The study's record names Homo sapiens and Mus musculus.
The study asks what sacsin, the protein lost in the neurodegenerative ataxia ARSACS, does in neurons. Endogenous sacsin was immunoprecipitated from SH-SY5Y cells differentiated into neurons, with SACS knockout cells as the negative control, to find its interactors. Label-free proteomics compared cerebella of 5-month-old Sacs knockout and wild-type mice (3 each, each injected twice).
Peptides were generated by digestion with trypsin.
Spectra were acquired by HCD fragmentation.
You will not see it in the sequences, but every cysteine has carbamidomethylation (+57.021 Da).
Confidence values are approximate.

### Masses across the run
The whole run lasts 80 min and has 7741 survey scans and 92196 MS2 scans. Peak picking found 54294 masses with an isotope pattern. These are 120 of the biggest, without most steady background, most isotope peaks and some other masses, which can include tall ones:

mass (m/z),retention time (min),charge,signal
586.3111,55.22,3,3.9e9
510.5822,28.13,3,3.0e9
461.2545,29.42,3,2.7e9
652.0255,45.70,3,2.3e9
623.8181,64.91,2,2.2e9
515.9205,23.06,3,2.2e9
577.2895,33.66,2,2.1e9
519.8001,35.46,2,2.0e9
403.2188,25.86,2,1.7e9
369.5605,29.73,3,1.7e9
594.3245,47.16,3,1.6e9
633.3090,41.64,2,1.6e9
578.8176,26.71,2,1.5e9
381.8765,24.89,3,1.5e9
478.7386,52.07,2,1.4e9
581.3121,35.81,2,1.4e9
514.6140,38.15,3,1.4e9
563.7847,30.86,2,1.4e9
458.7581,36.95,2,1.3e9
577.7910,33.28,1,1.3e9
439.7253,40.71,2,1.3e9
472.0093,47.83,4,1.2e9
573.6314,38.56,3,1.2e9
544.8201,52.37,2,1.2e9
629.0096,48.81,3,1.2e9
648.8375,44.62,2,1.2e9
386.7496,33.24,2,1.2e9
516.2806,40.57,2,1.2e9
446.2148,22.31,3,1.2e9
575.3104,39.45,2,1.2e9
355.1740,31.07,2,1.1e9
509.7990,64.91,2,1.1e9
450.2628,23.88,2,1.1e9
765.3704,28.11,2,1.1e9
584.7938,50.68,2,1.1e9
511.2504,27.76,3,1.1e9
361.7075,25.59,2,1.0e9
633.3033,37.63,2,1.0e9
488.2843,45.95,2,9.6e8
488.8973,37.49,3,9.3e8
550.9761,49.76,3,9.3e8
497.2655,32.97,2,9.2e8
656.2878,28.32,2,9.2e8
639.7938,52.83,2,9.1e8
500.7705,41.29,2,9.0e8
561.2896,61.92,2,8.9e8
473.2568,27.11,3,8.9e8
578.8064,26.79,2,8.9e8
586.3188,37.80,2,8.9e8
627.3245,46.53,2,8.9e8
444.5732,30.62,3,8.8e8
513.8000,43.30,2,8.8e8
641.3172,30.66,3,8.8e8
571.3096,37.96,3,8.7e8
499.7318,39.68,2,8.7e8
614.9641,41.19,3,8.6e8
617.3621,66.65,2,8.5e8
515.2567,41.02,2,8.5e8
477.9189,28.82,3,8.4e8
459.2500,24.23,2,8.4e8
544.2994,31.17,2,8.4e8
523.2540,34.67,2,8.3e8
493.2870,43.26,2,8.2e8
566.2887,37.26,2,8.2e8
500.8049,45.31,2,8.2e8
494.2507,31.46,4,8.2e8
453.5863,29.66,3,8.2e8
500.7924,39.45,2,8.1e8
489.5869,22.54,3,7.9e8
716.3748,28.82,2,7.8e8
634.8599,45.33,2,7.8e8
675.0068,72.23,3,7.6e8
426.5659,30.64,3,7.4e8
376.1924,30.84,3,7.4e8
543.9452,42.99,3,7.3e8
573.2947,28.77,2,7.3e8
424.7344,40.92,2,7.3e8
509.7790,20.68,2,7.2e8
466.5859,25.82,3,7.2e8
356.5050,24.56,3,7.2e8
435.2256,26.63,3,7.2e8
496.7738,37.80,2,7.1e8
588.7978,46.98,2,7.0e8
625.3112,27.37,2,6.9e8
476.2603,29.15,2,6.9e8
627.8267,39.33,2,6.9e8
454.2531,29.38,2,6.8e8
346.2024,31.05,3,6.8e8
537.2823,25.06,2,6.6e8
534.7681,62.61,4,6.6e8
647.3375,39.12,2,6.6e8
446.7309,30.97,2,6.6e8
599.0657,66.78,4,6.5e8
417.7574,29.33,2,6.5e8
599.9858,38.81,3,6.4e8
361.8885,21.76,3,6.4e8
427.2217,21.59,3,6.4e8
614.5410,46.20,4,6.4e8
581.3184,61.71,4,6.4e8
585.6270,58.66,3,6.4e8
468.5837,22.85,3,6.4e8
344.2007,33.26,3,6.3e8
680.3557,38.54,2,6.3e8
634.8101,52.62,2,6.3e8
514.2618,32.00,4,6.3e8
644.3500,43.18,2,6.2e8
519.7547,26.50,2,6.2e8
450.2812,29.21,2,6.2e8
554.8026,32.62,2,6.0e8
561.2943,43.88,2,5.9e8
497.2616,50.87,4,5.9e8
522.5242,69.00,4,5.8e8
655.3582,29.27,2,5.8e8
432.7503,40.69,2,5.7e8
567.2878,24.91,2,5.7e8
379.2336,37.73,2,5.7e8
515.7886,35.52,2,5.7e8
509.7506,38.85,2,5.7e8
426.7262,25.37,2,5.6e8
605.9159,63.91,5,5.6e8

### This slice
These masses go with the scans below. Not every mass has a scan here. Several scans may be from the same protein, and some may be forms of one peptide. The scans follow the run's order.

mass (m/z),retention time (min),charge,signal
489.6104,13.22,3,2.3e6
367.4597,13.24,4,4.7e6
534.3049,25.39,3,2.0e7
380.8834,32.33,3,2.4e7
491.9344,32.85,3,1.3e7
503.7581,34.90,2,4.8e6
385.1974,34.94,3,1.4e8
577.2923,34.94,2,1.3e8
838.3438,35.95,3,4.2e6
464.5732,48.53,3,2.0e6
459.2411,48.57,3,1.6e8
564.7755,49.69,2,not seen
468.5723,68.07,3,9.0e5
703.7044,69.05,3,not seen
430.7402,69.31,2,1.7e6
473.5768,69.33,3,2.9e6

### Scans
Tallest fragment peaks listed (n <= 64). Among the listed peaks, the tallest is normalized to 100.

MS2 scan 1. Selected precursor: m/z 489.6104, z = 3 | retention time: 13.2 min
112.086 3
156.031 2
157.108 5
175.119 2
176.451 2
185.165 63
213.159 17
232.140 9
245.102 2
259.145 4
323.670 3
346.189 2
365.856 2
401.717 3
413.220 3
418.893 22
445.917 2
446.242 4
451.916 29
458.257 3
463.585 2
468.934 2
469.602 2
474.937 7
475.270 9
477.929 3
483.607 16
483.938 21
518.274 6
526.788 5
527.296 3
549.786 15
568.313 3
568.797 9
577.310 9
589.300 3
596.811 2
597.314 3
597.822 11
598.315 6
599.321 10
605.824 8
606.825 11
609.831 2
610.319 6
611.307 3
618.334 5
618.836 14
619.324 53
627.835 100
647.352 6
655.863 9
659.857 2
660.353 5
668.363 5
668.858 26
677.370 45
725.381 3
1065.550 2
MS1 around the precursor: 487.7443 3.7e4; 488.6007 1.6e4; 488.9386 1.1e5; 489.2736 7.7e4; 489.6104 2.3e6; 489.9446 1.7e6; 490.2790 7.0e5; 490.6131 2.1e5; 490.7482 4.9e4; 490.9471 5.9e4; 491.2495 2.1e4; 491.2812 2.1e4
Annotated peaks: 112.086 (immonium R-NH3) | 157.108 (y1-H2O) | 175.119 (y1) | 185.165 (a2) | 213.159 (b2) | 232.140 (y2) | 259.145 (y4(2+)) | 323.670 (y5(2+)) | 401.717 (y6(2+)) | 418.893 (y10(3+)) | 451.916 (y11(3+)) | 458.257 (y7(2+)) | 483.607 (precursor-H2O(3+)) | 483.938 (precursor-NH3(3+)) | 518.274 (y8-NH3(2+)) | 526.788 (y8(2+)) | 568.797 (y9-NH3(2+)) | 577.310 (y9(2+)) | 609.831 (b10-NH3(2+)) | 618.836 (y10-H2O(2+)) | 619.324 (y10-NH3(2+)) | 627.835 (y10(2+)) | 668.363 (y11-H2O(2+)) | 668.858 (y11-NH3(2+)) | 677.370 (y11(2+))
Proposed peptides: {"IVTTHIREREGR": 0.99}
Source protein: Dynamin-1 (Dnm1, P39053)

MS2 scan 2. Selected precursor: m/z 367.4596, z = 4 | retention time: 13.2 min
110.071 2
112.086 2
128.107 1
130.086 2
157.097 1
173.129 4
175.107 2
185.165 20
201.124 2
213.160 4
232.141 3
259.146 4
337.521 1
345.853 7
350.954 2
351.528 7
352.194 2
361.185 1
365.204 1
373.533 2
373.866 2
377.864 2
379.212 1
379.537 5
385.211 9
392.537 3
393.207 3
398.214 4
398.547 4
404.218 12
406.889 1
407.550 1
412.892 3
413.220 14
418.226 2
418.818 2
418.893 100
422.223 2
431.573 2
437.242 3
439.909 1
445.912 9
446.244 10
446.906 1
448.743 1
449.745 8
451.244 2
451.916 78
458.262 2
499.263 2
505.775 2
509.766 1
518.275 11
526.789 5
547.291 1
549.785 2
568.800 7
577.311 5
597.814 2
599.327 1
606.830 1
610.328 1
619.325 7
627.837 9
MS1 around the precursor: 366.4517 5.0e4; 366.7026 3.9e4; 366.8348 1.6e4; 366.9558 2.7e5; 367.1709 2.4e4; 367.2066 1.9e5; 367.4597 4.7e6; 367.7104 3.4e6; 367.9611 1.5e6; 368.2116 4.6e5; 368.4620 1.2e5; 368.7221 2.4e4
The same neutral mass as scan 1, in a different charge state and at about the same time. The peaks in common include scan 1's y2, y4(2+), y7(2+), y8(2+), y9(2+), y10(2+), y10(3+) and y11(3+).
Annotated peaks: 110.071 (immonium H) | 112.086 (immonium R-NH3) | 173.129 (internal VT-CO) | 185.165 (a2) | 201.124 (internal VT) | 213.160 (b2) | 232.141 (y2) | 259.146 (y4(2+)) | 351.528 (y8(3+)) | 361.185 (y3) | 385.211 (y9(3+)) | 393.207 (y6-NH3(2+)) | 418.893 (y10(3+)) | 431.573 (b11(3+)) | 449.745 (y7-NH3(2+)) | 451.916 (y11(3+)) | 458.262 (y7(2+)) | 518.275 (y8-NH3(2+)) | 526.789 (y8(2+)) | 568.800 (y9-NH3(2+)) | 577.311 (y9(2+)) | 619.325 (y10-NH3(2+)) | 627.837 (y10(2+))
Proposed peptides: {"IVTTHIREREGR": 0.99}
Source protein: Dynamin-1 (Dnm1, P39053)

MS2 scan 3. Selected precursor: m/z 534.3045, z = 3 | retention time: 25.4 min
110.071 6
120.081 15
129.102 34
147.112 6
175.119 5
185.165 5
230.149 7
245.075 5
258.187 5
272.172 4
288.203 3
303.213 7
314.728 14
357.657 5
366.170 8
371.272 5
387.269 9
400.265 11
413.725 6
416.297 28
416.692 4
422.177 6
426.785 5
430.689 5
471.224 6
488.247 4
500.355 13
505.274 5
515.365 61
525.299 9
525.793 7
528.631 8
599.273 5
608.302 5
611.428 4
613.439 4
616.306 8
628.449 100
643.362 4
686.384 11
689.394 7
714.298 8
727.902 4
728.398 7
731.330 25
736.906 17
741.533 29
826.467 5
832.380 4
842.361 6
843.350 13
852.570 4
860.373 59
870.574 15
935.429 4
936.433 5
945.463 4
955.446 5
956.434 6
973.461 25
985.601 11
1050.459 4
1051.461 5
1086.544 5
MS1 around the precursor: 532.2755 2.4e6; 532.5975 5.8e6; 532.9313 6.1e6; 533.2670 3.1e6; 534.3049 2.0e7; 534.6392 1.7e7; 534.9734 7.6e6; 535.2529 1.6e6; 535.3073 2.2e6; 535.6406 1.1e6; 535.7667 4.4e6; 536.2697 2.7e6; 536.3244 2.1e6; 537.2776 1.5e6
Annotated peaks: 129.102 (y1-H2O) | 147.112 (y1) | 230.149 (b2) | 245.075 (internal DE) | 258.187 (y4(2+)) | 303.213 (y2) | 314.728 (y5(2+)) | 357.657 (b7-NH3(2+)) | 366.170 (b7(2+)) | 371.272 (y6(2+)) | 416.297 (y3) | 422.177 (b8-NH3(2+)) | 426.785 (y7-H2O(2+)) | 430.689 (b8(2+)) | 471.224 (b5-NH3) | 488.247 (b5) | 515.365 (y4) | 528.631 (precursor-NH3(3+)) | 599.273 (b6-NH3) | 611.428 (y5-NH3) | 616.306 (b6) | 628.449 (y5) | 686.384 (y12(2+)) | 714.298 (b7-NH3) | 727.902 (b13(2+)) | 728.398 (y13-NH3(2+)) | 731.330 (b7) | 736.906 (y13(2+)) | 741.533 (y6) | 832.380 (a8) | 842.361 (b8-H2O) | 843.350 (b8-NH3) | 852.570 (y7-H2O) | 860.373 (b8) | 870.574 (y7) | 945.463 (a9) | 955.446 (b9-H2O) | 956.434 (b9-NH3) | 973.461 (b9) | 985.601 (y8) | 1086.544 (b10)
Proposed peptides: {"KTSGNQDEILVIRK": 0.99}
Source protein: Dynamin-1 (Dnm1, P39053)

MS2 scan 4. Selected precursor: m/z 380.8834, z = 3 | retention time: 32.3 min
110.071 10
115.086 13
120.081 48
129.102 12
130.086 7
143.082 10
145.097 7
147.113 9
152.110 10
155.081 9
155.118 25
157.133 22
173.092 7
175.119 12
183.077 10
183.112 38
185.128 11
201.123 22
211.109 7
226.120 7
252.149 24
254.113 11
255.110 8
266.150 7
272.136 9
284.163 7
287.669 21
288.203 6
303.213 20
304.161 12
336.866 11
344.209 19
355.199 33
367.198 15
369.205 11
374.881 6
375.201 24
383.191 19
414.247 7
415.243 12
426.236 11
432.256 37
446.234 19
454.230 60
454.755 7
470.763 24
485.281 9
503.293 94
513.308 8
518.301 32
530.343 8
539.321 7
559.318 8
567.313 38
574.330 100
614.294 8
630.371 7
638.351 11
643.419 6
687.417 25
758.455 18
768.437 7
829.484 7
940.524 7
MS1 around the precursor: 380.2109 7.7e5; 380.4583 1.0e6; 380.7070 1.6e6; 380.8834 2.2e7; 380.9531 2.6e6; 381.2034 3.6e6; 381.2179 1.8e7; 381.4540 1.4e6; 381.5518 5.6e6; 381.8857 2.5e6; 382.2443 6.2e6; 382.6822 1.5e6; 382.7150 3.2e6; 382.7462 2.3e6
Annotated peaks: 115.086 (internal AA-CO) | 129.102 (y1-H2O) | 130.086 (y1-NH3) | 143.082 (internal AA) | 147.113 (y1) | 152.110 (y2(2+)) | 155.081 (internal T[-18.0106]A) | 157.133 (internal AL-CO) | 185.128 (internal AL) | 201.123 (a2) | 211.109 (b2-H2O) | 226.120 (internal T[-18.0106]AA) | 252.149 (y4(2+)) | 284.163 (a3) | 287.669 (y5(2+)) | 303.213 (y2) | 344.209 (y6(2+)) | 355.199 (a4) | 374.881 (precursor-H2O(3+)) | 375.201 (precursor-NH3(3+)) | 383.191 (b4) | 414.247 (y3-H2O) | 415.243 (y8(2+)) | 426.236 (a5) | 432.256 (y3) | 454.230 (b5) | 485.281 (y4-H2O) | 503.293 (y4) | 513.308 (y10(2+)) | 539.321 (a6) | 567.313 (b6) | 574.330 (y5) | 638.351 (b7) | 687.417 (y6) | 758.455 (y7) | 829.484 (y8)
Proposed peptides: {"DIT[-18.0106]AALAAERK": 0.65, "D[-18.0106]ITAALAAERK": 0.20}
Source protein: Dynamin-1 (Dnm1, P39053)

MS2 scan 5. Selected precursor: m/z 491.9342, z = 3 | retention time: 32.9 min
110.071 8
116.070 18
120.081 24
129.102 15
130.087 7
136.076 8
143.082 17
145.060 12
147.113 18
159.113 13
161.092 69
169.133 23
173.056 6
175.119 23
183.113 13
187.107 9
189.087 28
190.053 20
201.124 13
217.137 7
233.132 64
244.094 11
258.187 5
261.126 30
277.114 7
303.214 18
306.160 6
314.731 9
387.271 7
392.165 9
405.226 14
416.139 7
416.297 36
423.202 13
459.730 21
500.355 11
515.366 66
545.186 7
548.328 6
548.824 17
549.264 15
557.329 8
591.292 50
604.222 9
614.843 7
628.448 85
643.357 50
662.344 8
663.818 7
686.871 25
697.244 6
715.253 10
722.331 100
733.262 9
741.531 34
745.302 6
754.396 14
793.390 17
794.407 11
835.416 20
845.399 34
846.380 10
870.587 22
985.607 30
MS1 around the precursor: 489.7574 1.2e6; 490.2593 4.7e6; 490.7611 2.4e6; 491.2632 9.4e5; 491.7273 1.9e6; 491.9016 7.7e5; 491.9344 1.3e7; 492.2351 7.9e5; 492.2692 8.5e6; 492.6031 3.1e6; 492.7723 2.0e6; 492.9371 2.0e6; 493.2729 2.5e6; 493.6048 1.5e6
Relative to scan 3, this peptide measures about 127.11 Da lighter. The peaks in common include that scan's y3, y4, y4(2+), y5, y5(2+), y6, y7 and y8. Moved by the same mass: that scan's b7 to 604.222 (b6 here), b8 to 733.262 (b7 here).
Annotated peaks: 129.102 (y1-H2O) | 130.087 (y1-NH3) | 145.060 (internal SG) | 147.113 (y1) | 161.092 (a2) | 173.056 (internal GN[+0.9840]) | 189.087 (b2) | 244.094 (internal N[+0.9840]Q) | 258.187 (y4(2+)) | 303.214 (y2) | 314.731 (y5(2+)) | 416.139 (internal GN[+0.9840]QD) | 416.297 (y3) | 515.366 (y4) | 548.328 (y9-H2O(2+)) | 548.824 (y9-NH3(2+)) | 557.329 (y9(2+)) | 604.222 (b6) | 614.843 (y10(2+)) | 628.448 (y5) | 643.357 (y11(2+)) | 686.871 (y12(2+)) | 715.253 (b7-H2O) | 733.262 (b7) | 741.531 (y6) | 870.587 (y7) | 985.607 (y8)
Proposed peptides: {"TSGN[+0.9840]QDEILVIRK": 0.95}
Source protein: Dynamin-1 (Dnm1, P39053)

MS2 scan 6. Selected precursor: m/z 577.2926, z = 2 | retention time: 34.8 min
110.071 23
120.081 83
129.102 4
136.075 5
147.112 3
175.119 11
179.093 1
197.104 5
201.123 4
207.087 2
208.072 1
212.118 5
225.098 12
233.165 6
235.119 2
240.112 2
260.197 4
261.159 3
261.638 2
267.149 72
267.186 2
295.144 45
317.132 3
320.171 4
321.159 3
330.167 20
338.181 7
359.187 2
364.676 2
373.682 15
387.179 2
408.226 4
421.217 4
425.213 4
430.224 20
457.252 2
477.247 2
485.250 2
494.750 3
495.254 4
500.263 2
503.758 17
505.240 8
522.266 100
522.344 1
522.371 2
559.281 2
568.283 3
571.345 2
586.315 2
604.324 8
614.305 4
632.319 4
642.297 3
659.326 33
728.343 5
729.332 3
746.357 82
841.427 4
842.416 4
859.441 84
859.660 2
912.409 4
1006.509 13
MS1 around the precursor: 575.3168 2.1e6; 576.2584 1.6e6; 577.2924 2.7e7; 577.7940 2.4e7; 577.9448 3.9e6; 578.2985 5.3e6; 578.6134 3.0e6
Annotated peaks: 110.071 (immonium H) | 120.081 (immonium F) | 136.075 (immonium Y) | 175.119 (y1) | 197.104 (internal SH-CO) | 201.123 (internal LS) | 207.087 (internal SH-H2O) | 225.098 (internal SH) | 233.165 (internal FL-CO) | 235.119 (internal HP) | 261.159 (internal FL) | 261.638 (y4(2+)) | 267.149 (a2) | 295.144 (b2) | 320.171 (y2-H2O) | 321.159 (y2-NH3) | 330.167 (y5(2+)) | 338.181 (y2) | 364.676 (y6-H2O(2+)) | 373.682 (y6(2+)) | 408.226 (b3) | 421.217 (y7-H2O(2+)) | 425.213 (y3) | 430.224 (y7(2+)) | 477.247 (b4-H2O) | 485.250 (internal FLSH) | 494.750 (y8-H2O(2+)) | 495.254 (b4) | 503.758 (y8(2+)) | 505.240 (y4-NH3) | 522.266 (y4) | 568.283 (precursor-H2O(2+)) | 604.324 (a5) | 614.305 (b5-H2O) | 632.319 (b5) | 642.297 (y5-NH3) | 659.326 (y5) | 728.343 (y6-H2O) | 729.332 (y6-NH3) | 746.357 (y6) | 841.427 (y7-H2O) | 842.416 (y7-NH3) | 859.441 (y7) | 1006.509 (y8)
Proposed peptides: {"FFLSHPSYR": 0.99}
Source protein: Dynamin-1 (Dnm1, P39053)

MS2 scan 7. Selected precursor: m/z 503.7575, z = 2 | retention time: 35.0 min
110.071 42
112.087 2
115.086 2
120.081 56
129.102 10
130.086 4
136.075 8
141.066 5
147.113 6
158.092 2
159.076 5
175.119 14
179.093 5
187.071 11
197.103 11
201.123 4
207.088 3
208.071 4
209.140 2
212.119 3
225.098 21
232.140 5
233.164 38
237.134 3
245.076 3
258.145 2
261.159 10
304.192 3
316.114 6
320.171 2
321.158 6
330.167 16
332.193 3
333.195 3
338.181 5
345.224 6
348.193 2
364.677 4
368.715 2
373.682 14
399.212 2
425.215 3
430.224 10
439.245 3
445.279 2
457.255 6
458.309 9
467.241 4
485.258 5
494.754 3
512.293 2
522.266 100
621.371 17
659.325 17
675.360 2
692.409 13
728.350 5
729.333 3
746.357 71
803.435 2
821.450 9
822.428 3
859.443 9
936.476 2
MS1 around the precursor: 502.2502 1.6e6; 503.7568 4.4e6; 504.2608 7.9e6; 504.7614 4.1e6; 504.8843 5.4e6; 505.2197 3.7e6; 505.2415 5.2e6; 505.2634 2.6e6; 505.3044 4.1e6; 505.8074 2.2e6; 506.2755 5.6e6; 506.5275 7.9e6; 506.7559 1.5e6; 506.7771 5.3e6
Against scan 6, this peptide measures about 147.07 Da lighter. Recurring here: scan 6's y3, y4, y5, y5(2+), y6, y6(2+), y7 and y7(2+). Moved by the same mass: that scan's b3 to 261.159 (b2 here), b4 to 348.193 (b3 here).
Annotated peaks: 110.071 (immonium H) | 112.087 (immonium R-NH3) | 120.081 (immonium F) | 136.075 (immonium Y) | 158.092 (y1-NH3) | 175.119 (y1) | 197.103 (internal SH-CO) | 201.123 (internal LS) | 207.088 (internal SH-H2O) | 225.098 (internal SH) | 233.164 (a2) | 261.159 (b2) | 320.171 (y2-H2O) | 321.158 (y2-NH3) | 330.167 (y5(2+)) | 338.181 (y2) | 348.193 (b3) | 364.677 (y6-H2O(2+)) | 373.682 (y6(2+)) | 425.215 (y3) | 430.224 (y7(2+)) | 467.241 (b4-H2O) | 494.754 (precursor-H2O(2+)) | 522.266 (y4) | 659.325 (y5) | 728.350 (y6-H2O) | 729.333 (y6-NH3) | 746.357 (y6) | 859.443 (y7)
Proposed peptides: {"FLSHPSYR": 0.99}
Source protein: Dynamin-1 (Dnm1, P39053)

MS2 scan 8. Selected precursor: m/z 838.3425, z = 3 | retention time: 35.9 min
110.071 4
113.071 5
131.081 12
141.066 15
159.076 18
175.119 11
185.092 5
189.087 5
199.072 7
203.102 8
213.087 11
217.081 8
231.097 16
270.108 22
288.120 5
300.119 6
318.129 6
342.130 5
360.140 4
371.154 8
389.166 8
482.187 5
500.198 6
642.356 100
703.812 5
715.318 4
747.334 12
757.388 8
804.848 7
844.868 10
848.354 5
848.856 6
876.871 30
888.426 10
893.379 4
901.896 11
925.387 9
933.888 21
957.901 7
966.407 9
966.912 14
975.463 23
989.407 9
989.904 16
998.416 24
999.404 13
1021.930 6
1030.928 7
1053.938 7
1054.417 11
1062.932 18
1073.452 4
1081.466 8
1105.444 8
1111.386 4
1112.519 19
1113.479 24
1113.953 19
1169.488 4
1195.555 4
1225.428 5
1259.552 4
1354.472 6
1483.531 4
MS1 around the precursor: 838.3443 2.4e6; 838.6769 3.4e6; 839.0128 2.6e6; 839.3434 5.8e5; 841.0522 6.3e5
Annotated peaks: 110.071 (immonium H) | 131.081 (a2) | 141.066 (b2-H2O) | 159.076 (b2) | 175.119 (y1) | 185.092 (internal DP-CO) | 189.087 (internal SE-CO) | 199.072 (internal SE-H2O) | 203.102 (internal ET-CO) | 213.087 (internal DP) | 217.081 (internal SE) | 231.097 (internal ET) | 270.108 (b3-H2O) | 288.120 (b3) | 300.119 (internal SET-H2O) | 318.129 (internal SET) | 342.130 (internal ETE-H2O) | 360.140 (internal ETE) | 371.154 (b4-H2O) | 389.166 (b4) | 500.198 (b5-H2O) | 642.356 (y5) | 703.812 (y11(2+)) | 747.334 (y12(2+)) | 757.388 (y6) | 804.848 (y13(2+)) | 844.868 (y15-CH4SO(2+)) | 848.354 (y14(2+)) | 848.856 (y14(2+) isotope) | 876.871 (y15(2+)) | 888.426 (y7) | 901.896 (y16-CH4SO(2+)) | 925.387 (y16-NH3(2+)) | 933.888 (y16(2+)) | 975.463 (y8) | 989.407 (y17-H2O(2+)) | 989.904 (y17-NH3(2+)) | 998.416 (y17(2+)) | 1053.938 (y18-H2O(2+)) | 1054.417 (y18-NH3(2+)) | 1062.932 (y18(2+)) | 1081.466 (y19-CH4SO(2+)) | 1105.444 (b20(2+)) | 1112.519 (y9) | 1113.479 (y19(2+)) | 1169.488 (y20-NH3(2+)) | 1195.555 (y10-CH4SO) | 1259.552 (y10)
Proposed peptides: {"ASETEENGSDSFM[+15.9949]HSMDPQLER": 0.99}
Source protein: Dynamin-1 (Dnm1, P39053)

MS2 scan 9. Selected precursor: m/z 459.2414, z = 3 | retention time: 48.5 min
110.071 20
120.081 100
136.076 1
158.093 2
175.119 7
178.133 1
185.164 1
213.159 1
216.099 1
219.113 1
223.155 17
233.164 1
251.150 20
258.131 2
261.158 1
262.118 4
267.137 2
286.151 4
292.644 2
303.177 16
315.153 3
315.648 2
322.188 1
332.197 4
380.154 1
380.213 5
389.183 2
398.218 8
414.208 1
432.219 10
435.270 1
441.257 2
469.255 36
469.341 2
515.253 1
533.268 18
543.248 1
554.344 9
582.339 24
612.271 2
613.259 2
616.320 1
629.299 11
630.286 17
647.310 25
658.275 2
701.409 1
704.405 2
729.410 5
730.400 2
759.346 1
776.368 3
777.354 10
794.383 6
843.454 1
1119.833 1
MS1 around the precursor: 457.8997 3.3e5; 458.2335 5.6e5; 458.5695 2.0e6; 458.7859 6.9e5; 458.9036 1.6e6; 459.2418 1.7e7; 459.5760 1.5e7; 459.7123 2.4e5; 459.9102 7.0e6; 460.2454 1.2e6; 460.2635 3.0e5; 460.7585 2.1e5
Annotated peaks: 110.071 (immonium H) | 120.081 (immonium F) | 158.093 (y1-NH3) | 175.119 (y1) | 216.099 (internal NT) | 219.113 (internal FA) | 223.155 (a2) | 233.164 (internal IF-CO) | 251.150 (b2) | 258.131 (y4-H2O(2+)) | 261.158 (internal IF) | 262.118 (internal FN) | 267.137 (y4(2+)) | 286.151 (y2-NH3) | 303.177 (y2) | 315.153 (y5-H2O(2+)) | 315.648 (y5-NH3(2+)) | 332.197 (internal IFA) | 389.183 (y6-NH3(2+)) | 398.218 (b3) | 414.208 (y3-H2O) | 432.219 (y3) | 441.257 (a4) | 469.255 (b4) | 515.253 (y4-H2O) | 533.268 (y4) | 554.344 (a5) | 582.339 (b5) | 629.299 (y5-H2O) | 630.286 (y5-NH3) | 647.310 (y5) | 701.409 (a6) | 729.410 (b6) | 776.368 (y6-H2O) | 777.354 (y6-NH3) | 794.383 (y6) | 843.454 (b7)
Proposed peptides: {"HIFALFNTEQR": 0.99}
Source protein: Dynamin-1 (Dnm1, P39053) (or a close relative)

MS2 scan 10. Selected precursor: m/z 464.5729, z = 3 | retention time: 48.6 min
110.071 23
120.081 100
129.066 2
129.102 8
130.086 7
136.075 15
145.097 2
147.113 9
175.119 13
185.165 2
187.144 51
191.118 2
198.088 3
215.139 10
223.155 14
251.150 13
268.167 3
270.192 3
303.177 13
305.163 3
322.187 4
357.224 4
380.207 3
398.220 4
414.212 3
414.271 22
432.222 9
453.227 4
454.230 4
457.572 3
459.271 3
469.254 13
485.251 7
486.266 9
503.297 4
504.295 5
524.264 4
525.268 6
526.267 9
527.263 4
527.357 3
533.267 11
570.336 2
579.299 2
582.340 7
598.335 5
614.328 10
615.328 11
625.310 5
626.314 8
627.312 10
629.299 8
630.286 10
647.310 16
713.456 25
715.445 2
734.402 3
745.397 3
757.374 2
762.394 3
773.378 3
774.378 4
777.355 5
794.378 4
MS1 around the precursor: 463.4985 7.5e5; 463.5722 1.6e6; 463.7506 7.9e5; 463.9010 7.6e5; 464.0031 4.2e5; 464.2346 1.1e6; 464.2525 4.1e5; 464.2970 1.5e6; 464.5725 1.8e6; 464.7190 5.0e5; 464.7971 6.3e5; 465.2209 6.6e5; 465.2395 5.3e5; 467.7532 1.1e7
Annotated peaks: none
Proposed peptides: not identified

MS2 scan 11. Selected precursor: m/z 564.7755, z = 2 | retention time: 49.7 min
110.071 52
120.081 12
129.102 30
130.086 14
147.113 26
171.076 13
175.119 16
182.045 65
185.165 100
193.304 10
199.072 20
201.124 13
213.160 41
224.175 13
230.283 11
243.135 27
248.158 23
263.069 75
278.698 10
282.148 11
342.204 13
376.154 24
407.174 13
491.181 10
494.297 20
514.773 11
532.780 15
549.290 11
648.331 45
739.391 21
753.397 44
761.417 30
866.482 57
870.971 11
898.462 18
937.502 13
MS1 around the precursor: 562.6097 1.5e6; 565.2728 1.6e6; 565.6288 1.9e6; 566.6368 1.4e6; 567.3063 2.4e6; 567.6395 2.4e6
Annotated peaks: 120.081 (immonium F) | 129.102 (y1-H2O) | 130.086 (y1-NH3) | 147.113 (y1) | 199.072 (b2-CH4SO) | 248.158 (y2) | 263.069 (b2) | 376.154 (b3) | 407.174 (internal MQF) | 494.297 (y4) | 753.397 (y6) | 866.482 (y7)
Proposed peptides: {"DM[+15.9949]LMQFVTK": 0.99}
Source protein: Dynamin-1 (Dnm1, P39053)

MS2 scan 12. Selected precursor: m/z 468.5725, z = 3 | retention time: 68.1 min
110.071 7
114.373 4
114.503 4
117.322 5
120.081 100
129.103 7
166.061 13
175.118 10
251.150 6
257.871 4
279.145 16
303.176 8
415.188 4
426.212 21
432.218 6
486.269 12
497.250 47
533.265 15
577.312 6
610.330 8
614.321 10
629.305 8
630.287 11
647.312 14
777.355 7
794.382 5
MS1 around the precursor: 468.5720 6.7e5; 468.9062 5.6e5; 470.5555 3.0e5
Against scan 9, this peptide measures about 27.99 Da heavier. Shared peaks include scan 9's y1, y2, y3, y4, y5 and y6. Shifted by that mass: that scan's b2 to 279.145, b3 to 426.212, b4 to 497.250, b5 to 610.330.
Annotated peaks: 110.071 (immonium H) | 120.081 (immonium F) | 166.061 (b1) | 175.118 (y1) | 251.150 (a2) | 279.145 (b2) | 303.176 (y2) | 415.188 (y3-NH3) | 426.212 (b3) | 432.218 (y3) | 497.250 (b4) | 533.265 (y4) | 610.330 (b5) | 629.305 (y5-H2O) | 630.287 (y5-NH3) | 647.312 (y5) | 777.355 (y6-NH3) | 794.382 (y6)
Proposed peptides: {"[+27.9949]-HIFALFNTEQR": 0.90}
Source protein: Dynamin-1 (Dnm1, P39053) (or a close relative)

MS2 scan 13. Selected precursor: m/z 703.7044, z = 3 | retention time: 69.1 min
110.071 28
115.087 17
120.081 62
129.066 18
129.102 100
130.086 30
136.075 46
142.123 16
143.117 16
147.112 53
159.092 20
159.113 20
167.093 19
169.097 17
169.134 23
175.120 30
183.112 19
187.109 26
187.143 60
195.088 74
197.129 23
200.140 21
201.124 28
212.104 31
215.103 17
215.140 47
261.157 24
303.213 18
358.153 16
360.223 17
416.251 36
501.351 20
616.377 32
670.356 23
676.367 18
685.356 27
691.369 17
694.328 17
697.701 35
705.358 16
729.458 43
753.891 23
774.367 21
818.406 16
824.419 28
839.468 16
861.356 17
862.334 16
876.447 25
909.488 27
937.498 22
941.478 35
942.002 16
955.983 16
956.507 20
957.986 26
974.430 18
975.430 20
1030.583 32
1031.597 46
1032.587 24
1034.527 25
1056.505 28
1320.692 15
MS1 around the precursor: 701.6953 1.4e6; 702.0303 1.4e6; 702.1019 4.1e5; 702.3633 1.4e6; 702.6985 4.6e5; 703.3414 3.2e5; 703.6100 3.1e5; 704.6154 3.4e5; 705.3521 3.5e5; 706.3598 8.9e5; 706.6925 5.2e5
Annotated peaks: 129.102 (y1-H2O) | 130.086 (y1-NH3) | 136.075 (immonium Y) | 147.112 (y1) | 200.140 (a2) | 261.157 (y2) | 360.223 (y3) | 691.369 (y6) | 697.701 (precursor-H2O(3+)) | 774.367 (b13-H2O(2+)) | 824.419 (b7-NH3) | 937.498 (b8-NH3) | 941.478 (y8) | 1056.505 (y9)
Proposed peptides: {"QVETIRNLVDSYM[+15.9949]AIVNK": 0.90}
Source protein: Dynamin-1 (Dnm1, P39053)

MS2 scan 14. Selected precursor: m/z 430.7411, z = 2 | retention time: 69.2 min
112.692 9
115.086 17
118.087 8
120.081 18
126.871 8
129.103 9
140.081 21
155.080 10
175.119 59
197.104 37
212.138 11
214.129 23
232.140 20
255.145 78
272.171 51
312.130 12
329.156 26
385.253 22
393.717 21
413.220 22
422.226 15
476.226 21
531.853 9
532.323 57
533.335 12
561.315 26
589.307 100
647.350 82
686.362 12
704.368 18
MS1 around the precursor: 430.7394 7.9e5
Annotated peaks: 120.081 (immonium F) | 175.119 (y1) | 197.104 (b2-NH3) | 214.129 (b2) | 255.145 (y2-NH3) | 272.171 (y2) | 312.130 (b3-NH3) | 329.156 (b3) | 385.253 (y3) | 393.717 (y6-NH3(2+)) | 422.226 (precursor-NH3(2+)) | 476.226 (b4) | 532.323 (y4) | 561.315 (a5) | 589.307 (b5) | 647.350 (y5) | 686.362 (b6)
Proposed peptides: {"GRDFLPR": 0.99}
Source protein: Dynamin-1 (Dnm1, P39053) (or a close relative)

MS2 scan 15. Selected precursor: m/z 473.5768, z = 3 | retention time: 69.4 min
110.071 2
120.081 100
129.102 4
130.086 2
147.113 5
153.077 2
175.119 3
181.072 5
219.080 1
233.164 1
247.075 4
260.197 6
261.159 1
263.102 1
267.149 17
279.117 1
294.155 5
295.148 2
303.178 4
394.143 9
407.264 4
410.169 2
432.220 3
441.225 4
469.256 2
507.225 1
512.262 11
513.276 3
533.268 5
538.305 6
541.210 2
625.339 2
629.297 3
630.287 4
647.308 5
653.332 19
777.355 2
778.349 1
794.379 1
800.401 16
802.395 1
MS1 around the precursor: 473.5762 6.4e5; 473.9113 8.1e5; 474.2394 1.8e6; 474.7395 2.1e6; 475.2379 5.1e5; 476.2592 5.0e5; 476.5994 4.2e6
Relative to scan 9, this peptide measures about 43.01 Da heavier. Shared peaks include scan 9's y1, y2, y3, y4, y5 and y6. Shifted by that mass: scan 9's b2 to 294.155, b3 to 441.225, b4 to 512.262, b5 to 625.339.
Annotated peaks: 110.071 (immonium H) | 120.081 (immonium F) | 153.077 (a1) | 175.119 (y1) | 181.072 (b1) | 233.164 (internal IF-CO) | 261.159 (internal IF) | 294.155 (b2) | 303.178 (y2) | 432.220 (y3) | 441.225 (b3) | 512.262 (b4) | 533.268 (y4) | 625.339 (b5) | 629.297 (y5-H2O) | 630.287 (y5-NH3) | 647.308 (y5) | 777.355 (y6-NH3) | 794.379 (y6)
Proposed peptides: {"[+43.0058]-HIFALFNTEQR": 0.90}
Source protein: Dynamin-1 (Dnm1, P39053) (or a close relative)

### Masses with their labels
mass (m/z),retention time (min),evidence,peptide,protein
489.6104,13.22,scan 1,IVTTHIREREGR,Dnm1
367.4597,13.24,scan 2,IVTTHIREREGR,Dnm1
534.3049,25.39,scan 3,KTSGNQDEILVIRK,Dnm1
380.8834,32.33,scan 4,DIT[-18.0106]AALAAERK (site uncertain),Dnm1
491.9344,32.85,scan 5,TSGN[+0.9840]QDEILVIRK,Dnm1
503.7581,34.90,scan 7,FLSHPSYR,Dnm1
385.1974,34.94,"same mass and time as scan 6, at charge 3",FFLSHPSYR,Dnm1
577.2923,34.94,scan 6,FFLSHPSYR,Dnm1
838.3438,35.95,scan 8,ASETEENGSDSFM[+15.9949]HSMDPQLER,Dnm1
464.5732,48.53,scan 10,not assigned,-
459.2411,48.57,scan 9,HIFALFNTEQR,Dnm1 (or a close relative)
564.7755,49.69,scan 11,DM[+15.9949]LMQFVTK,Dnm1
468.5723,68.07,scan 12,[+27.9949]-HIFALFNTEQR,Dnm1 (or a close relative)
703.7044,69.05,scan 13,QVETIRNLVDSYM[+15.9949]AIVNK,Dnm1
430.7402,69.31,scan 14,GRDFLPR,Dnm1 (or a close relative)
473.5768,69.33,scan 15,[+43.0058]-HIFALFNTEQR,Dnm1 (or a close relative)

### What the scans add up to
- Scans 1, 2, 3, 4, 5, 6, 7, 8, 9, 11, 12, 13, 14 and 15: 11 peptides of Dynamin-1 (Dnm1, P39053). These scans cover residues 53-59, 158-166, 247-266, 459-470, 510-523, 584-594 and 636-675 of its 867 residues. 2 of the peptides could also come from a close relative.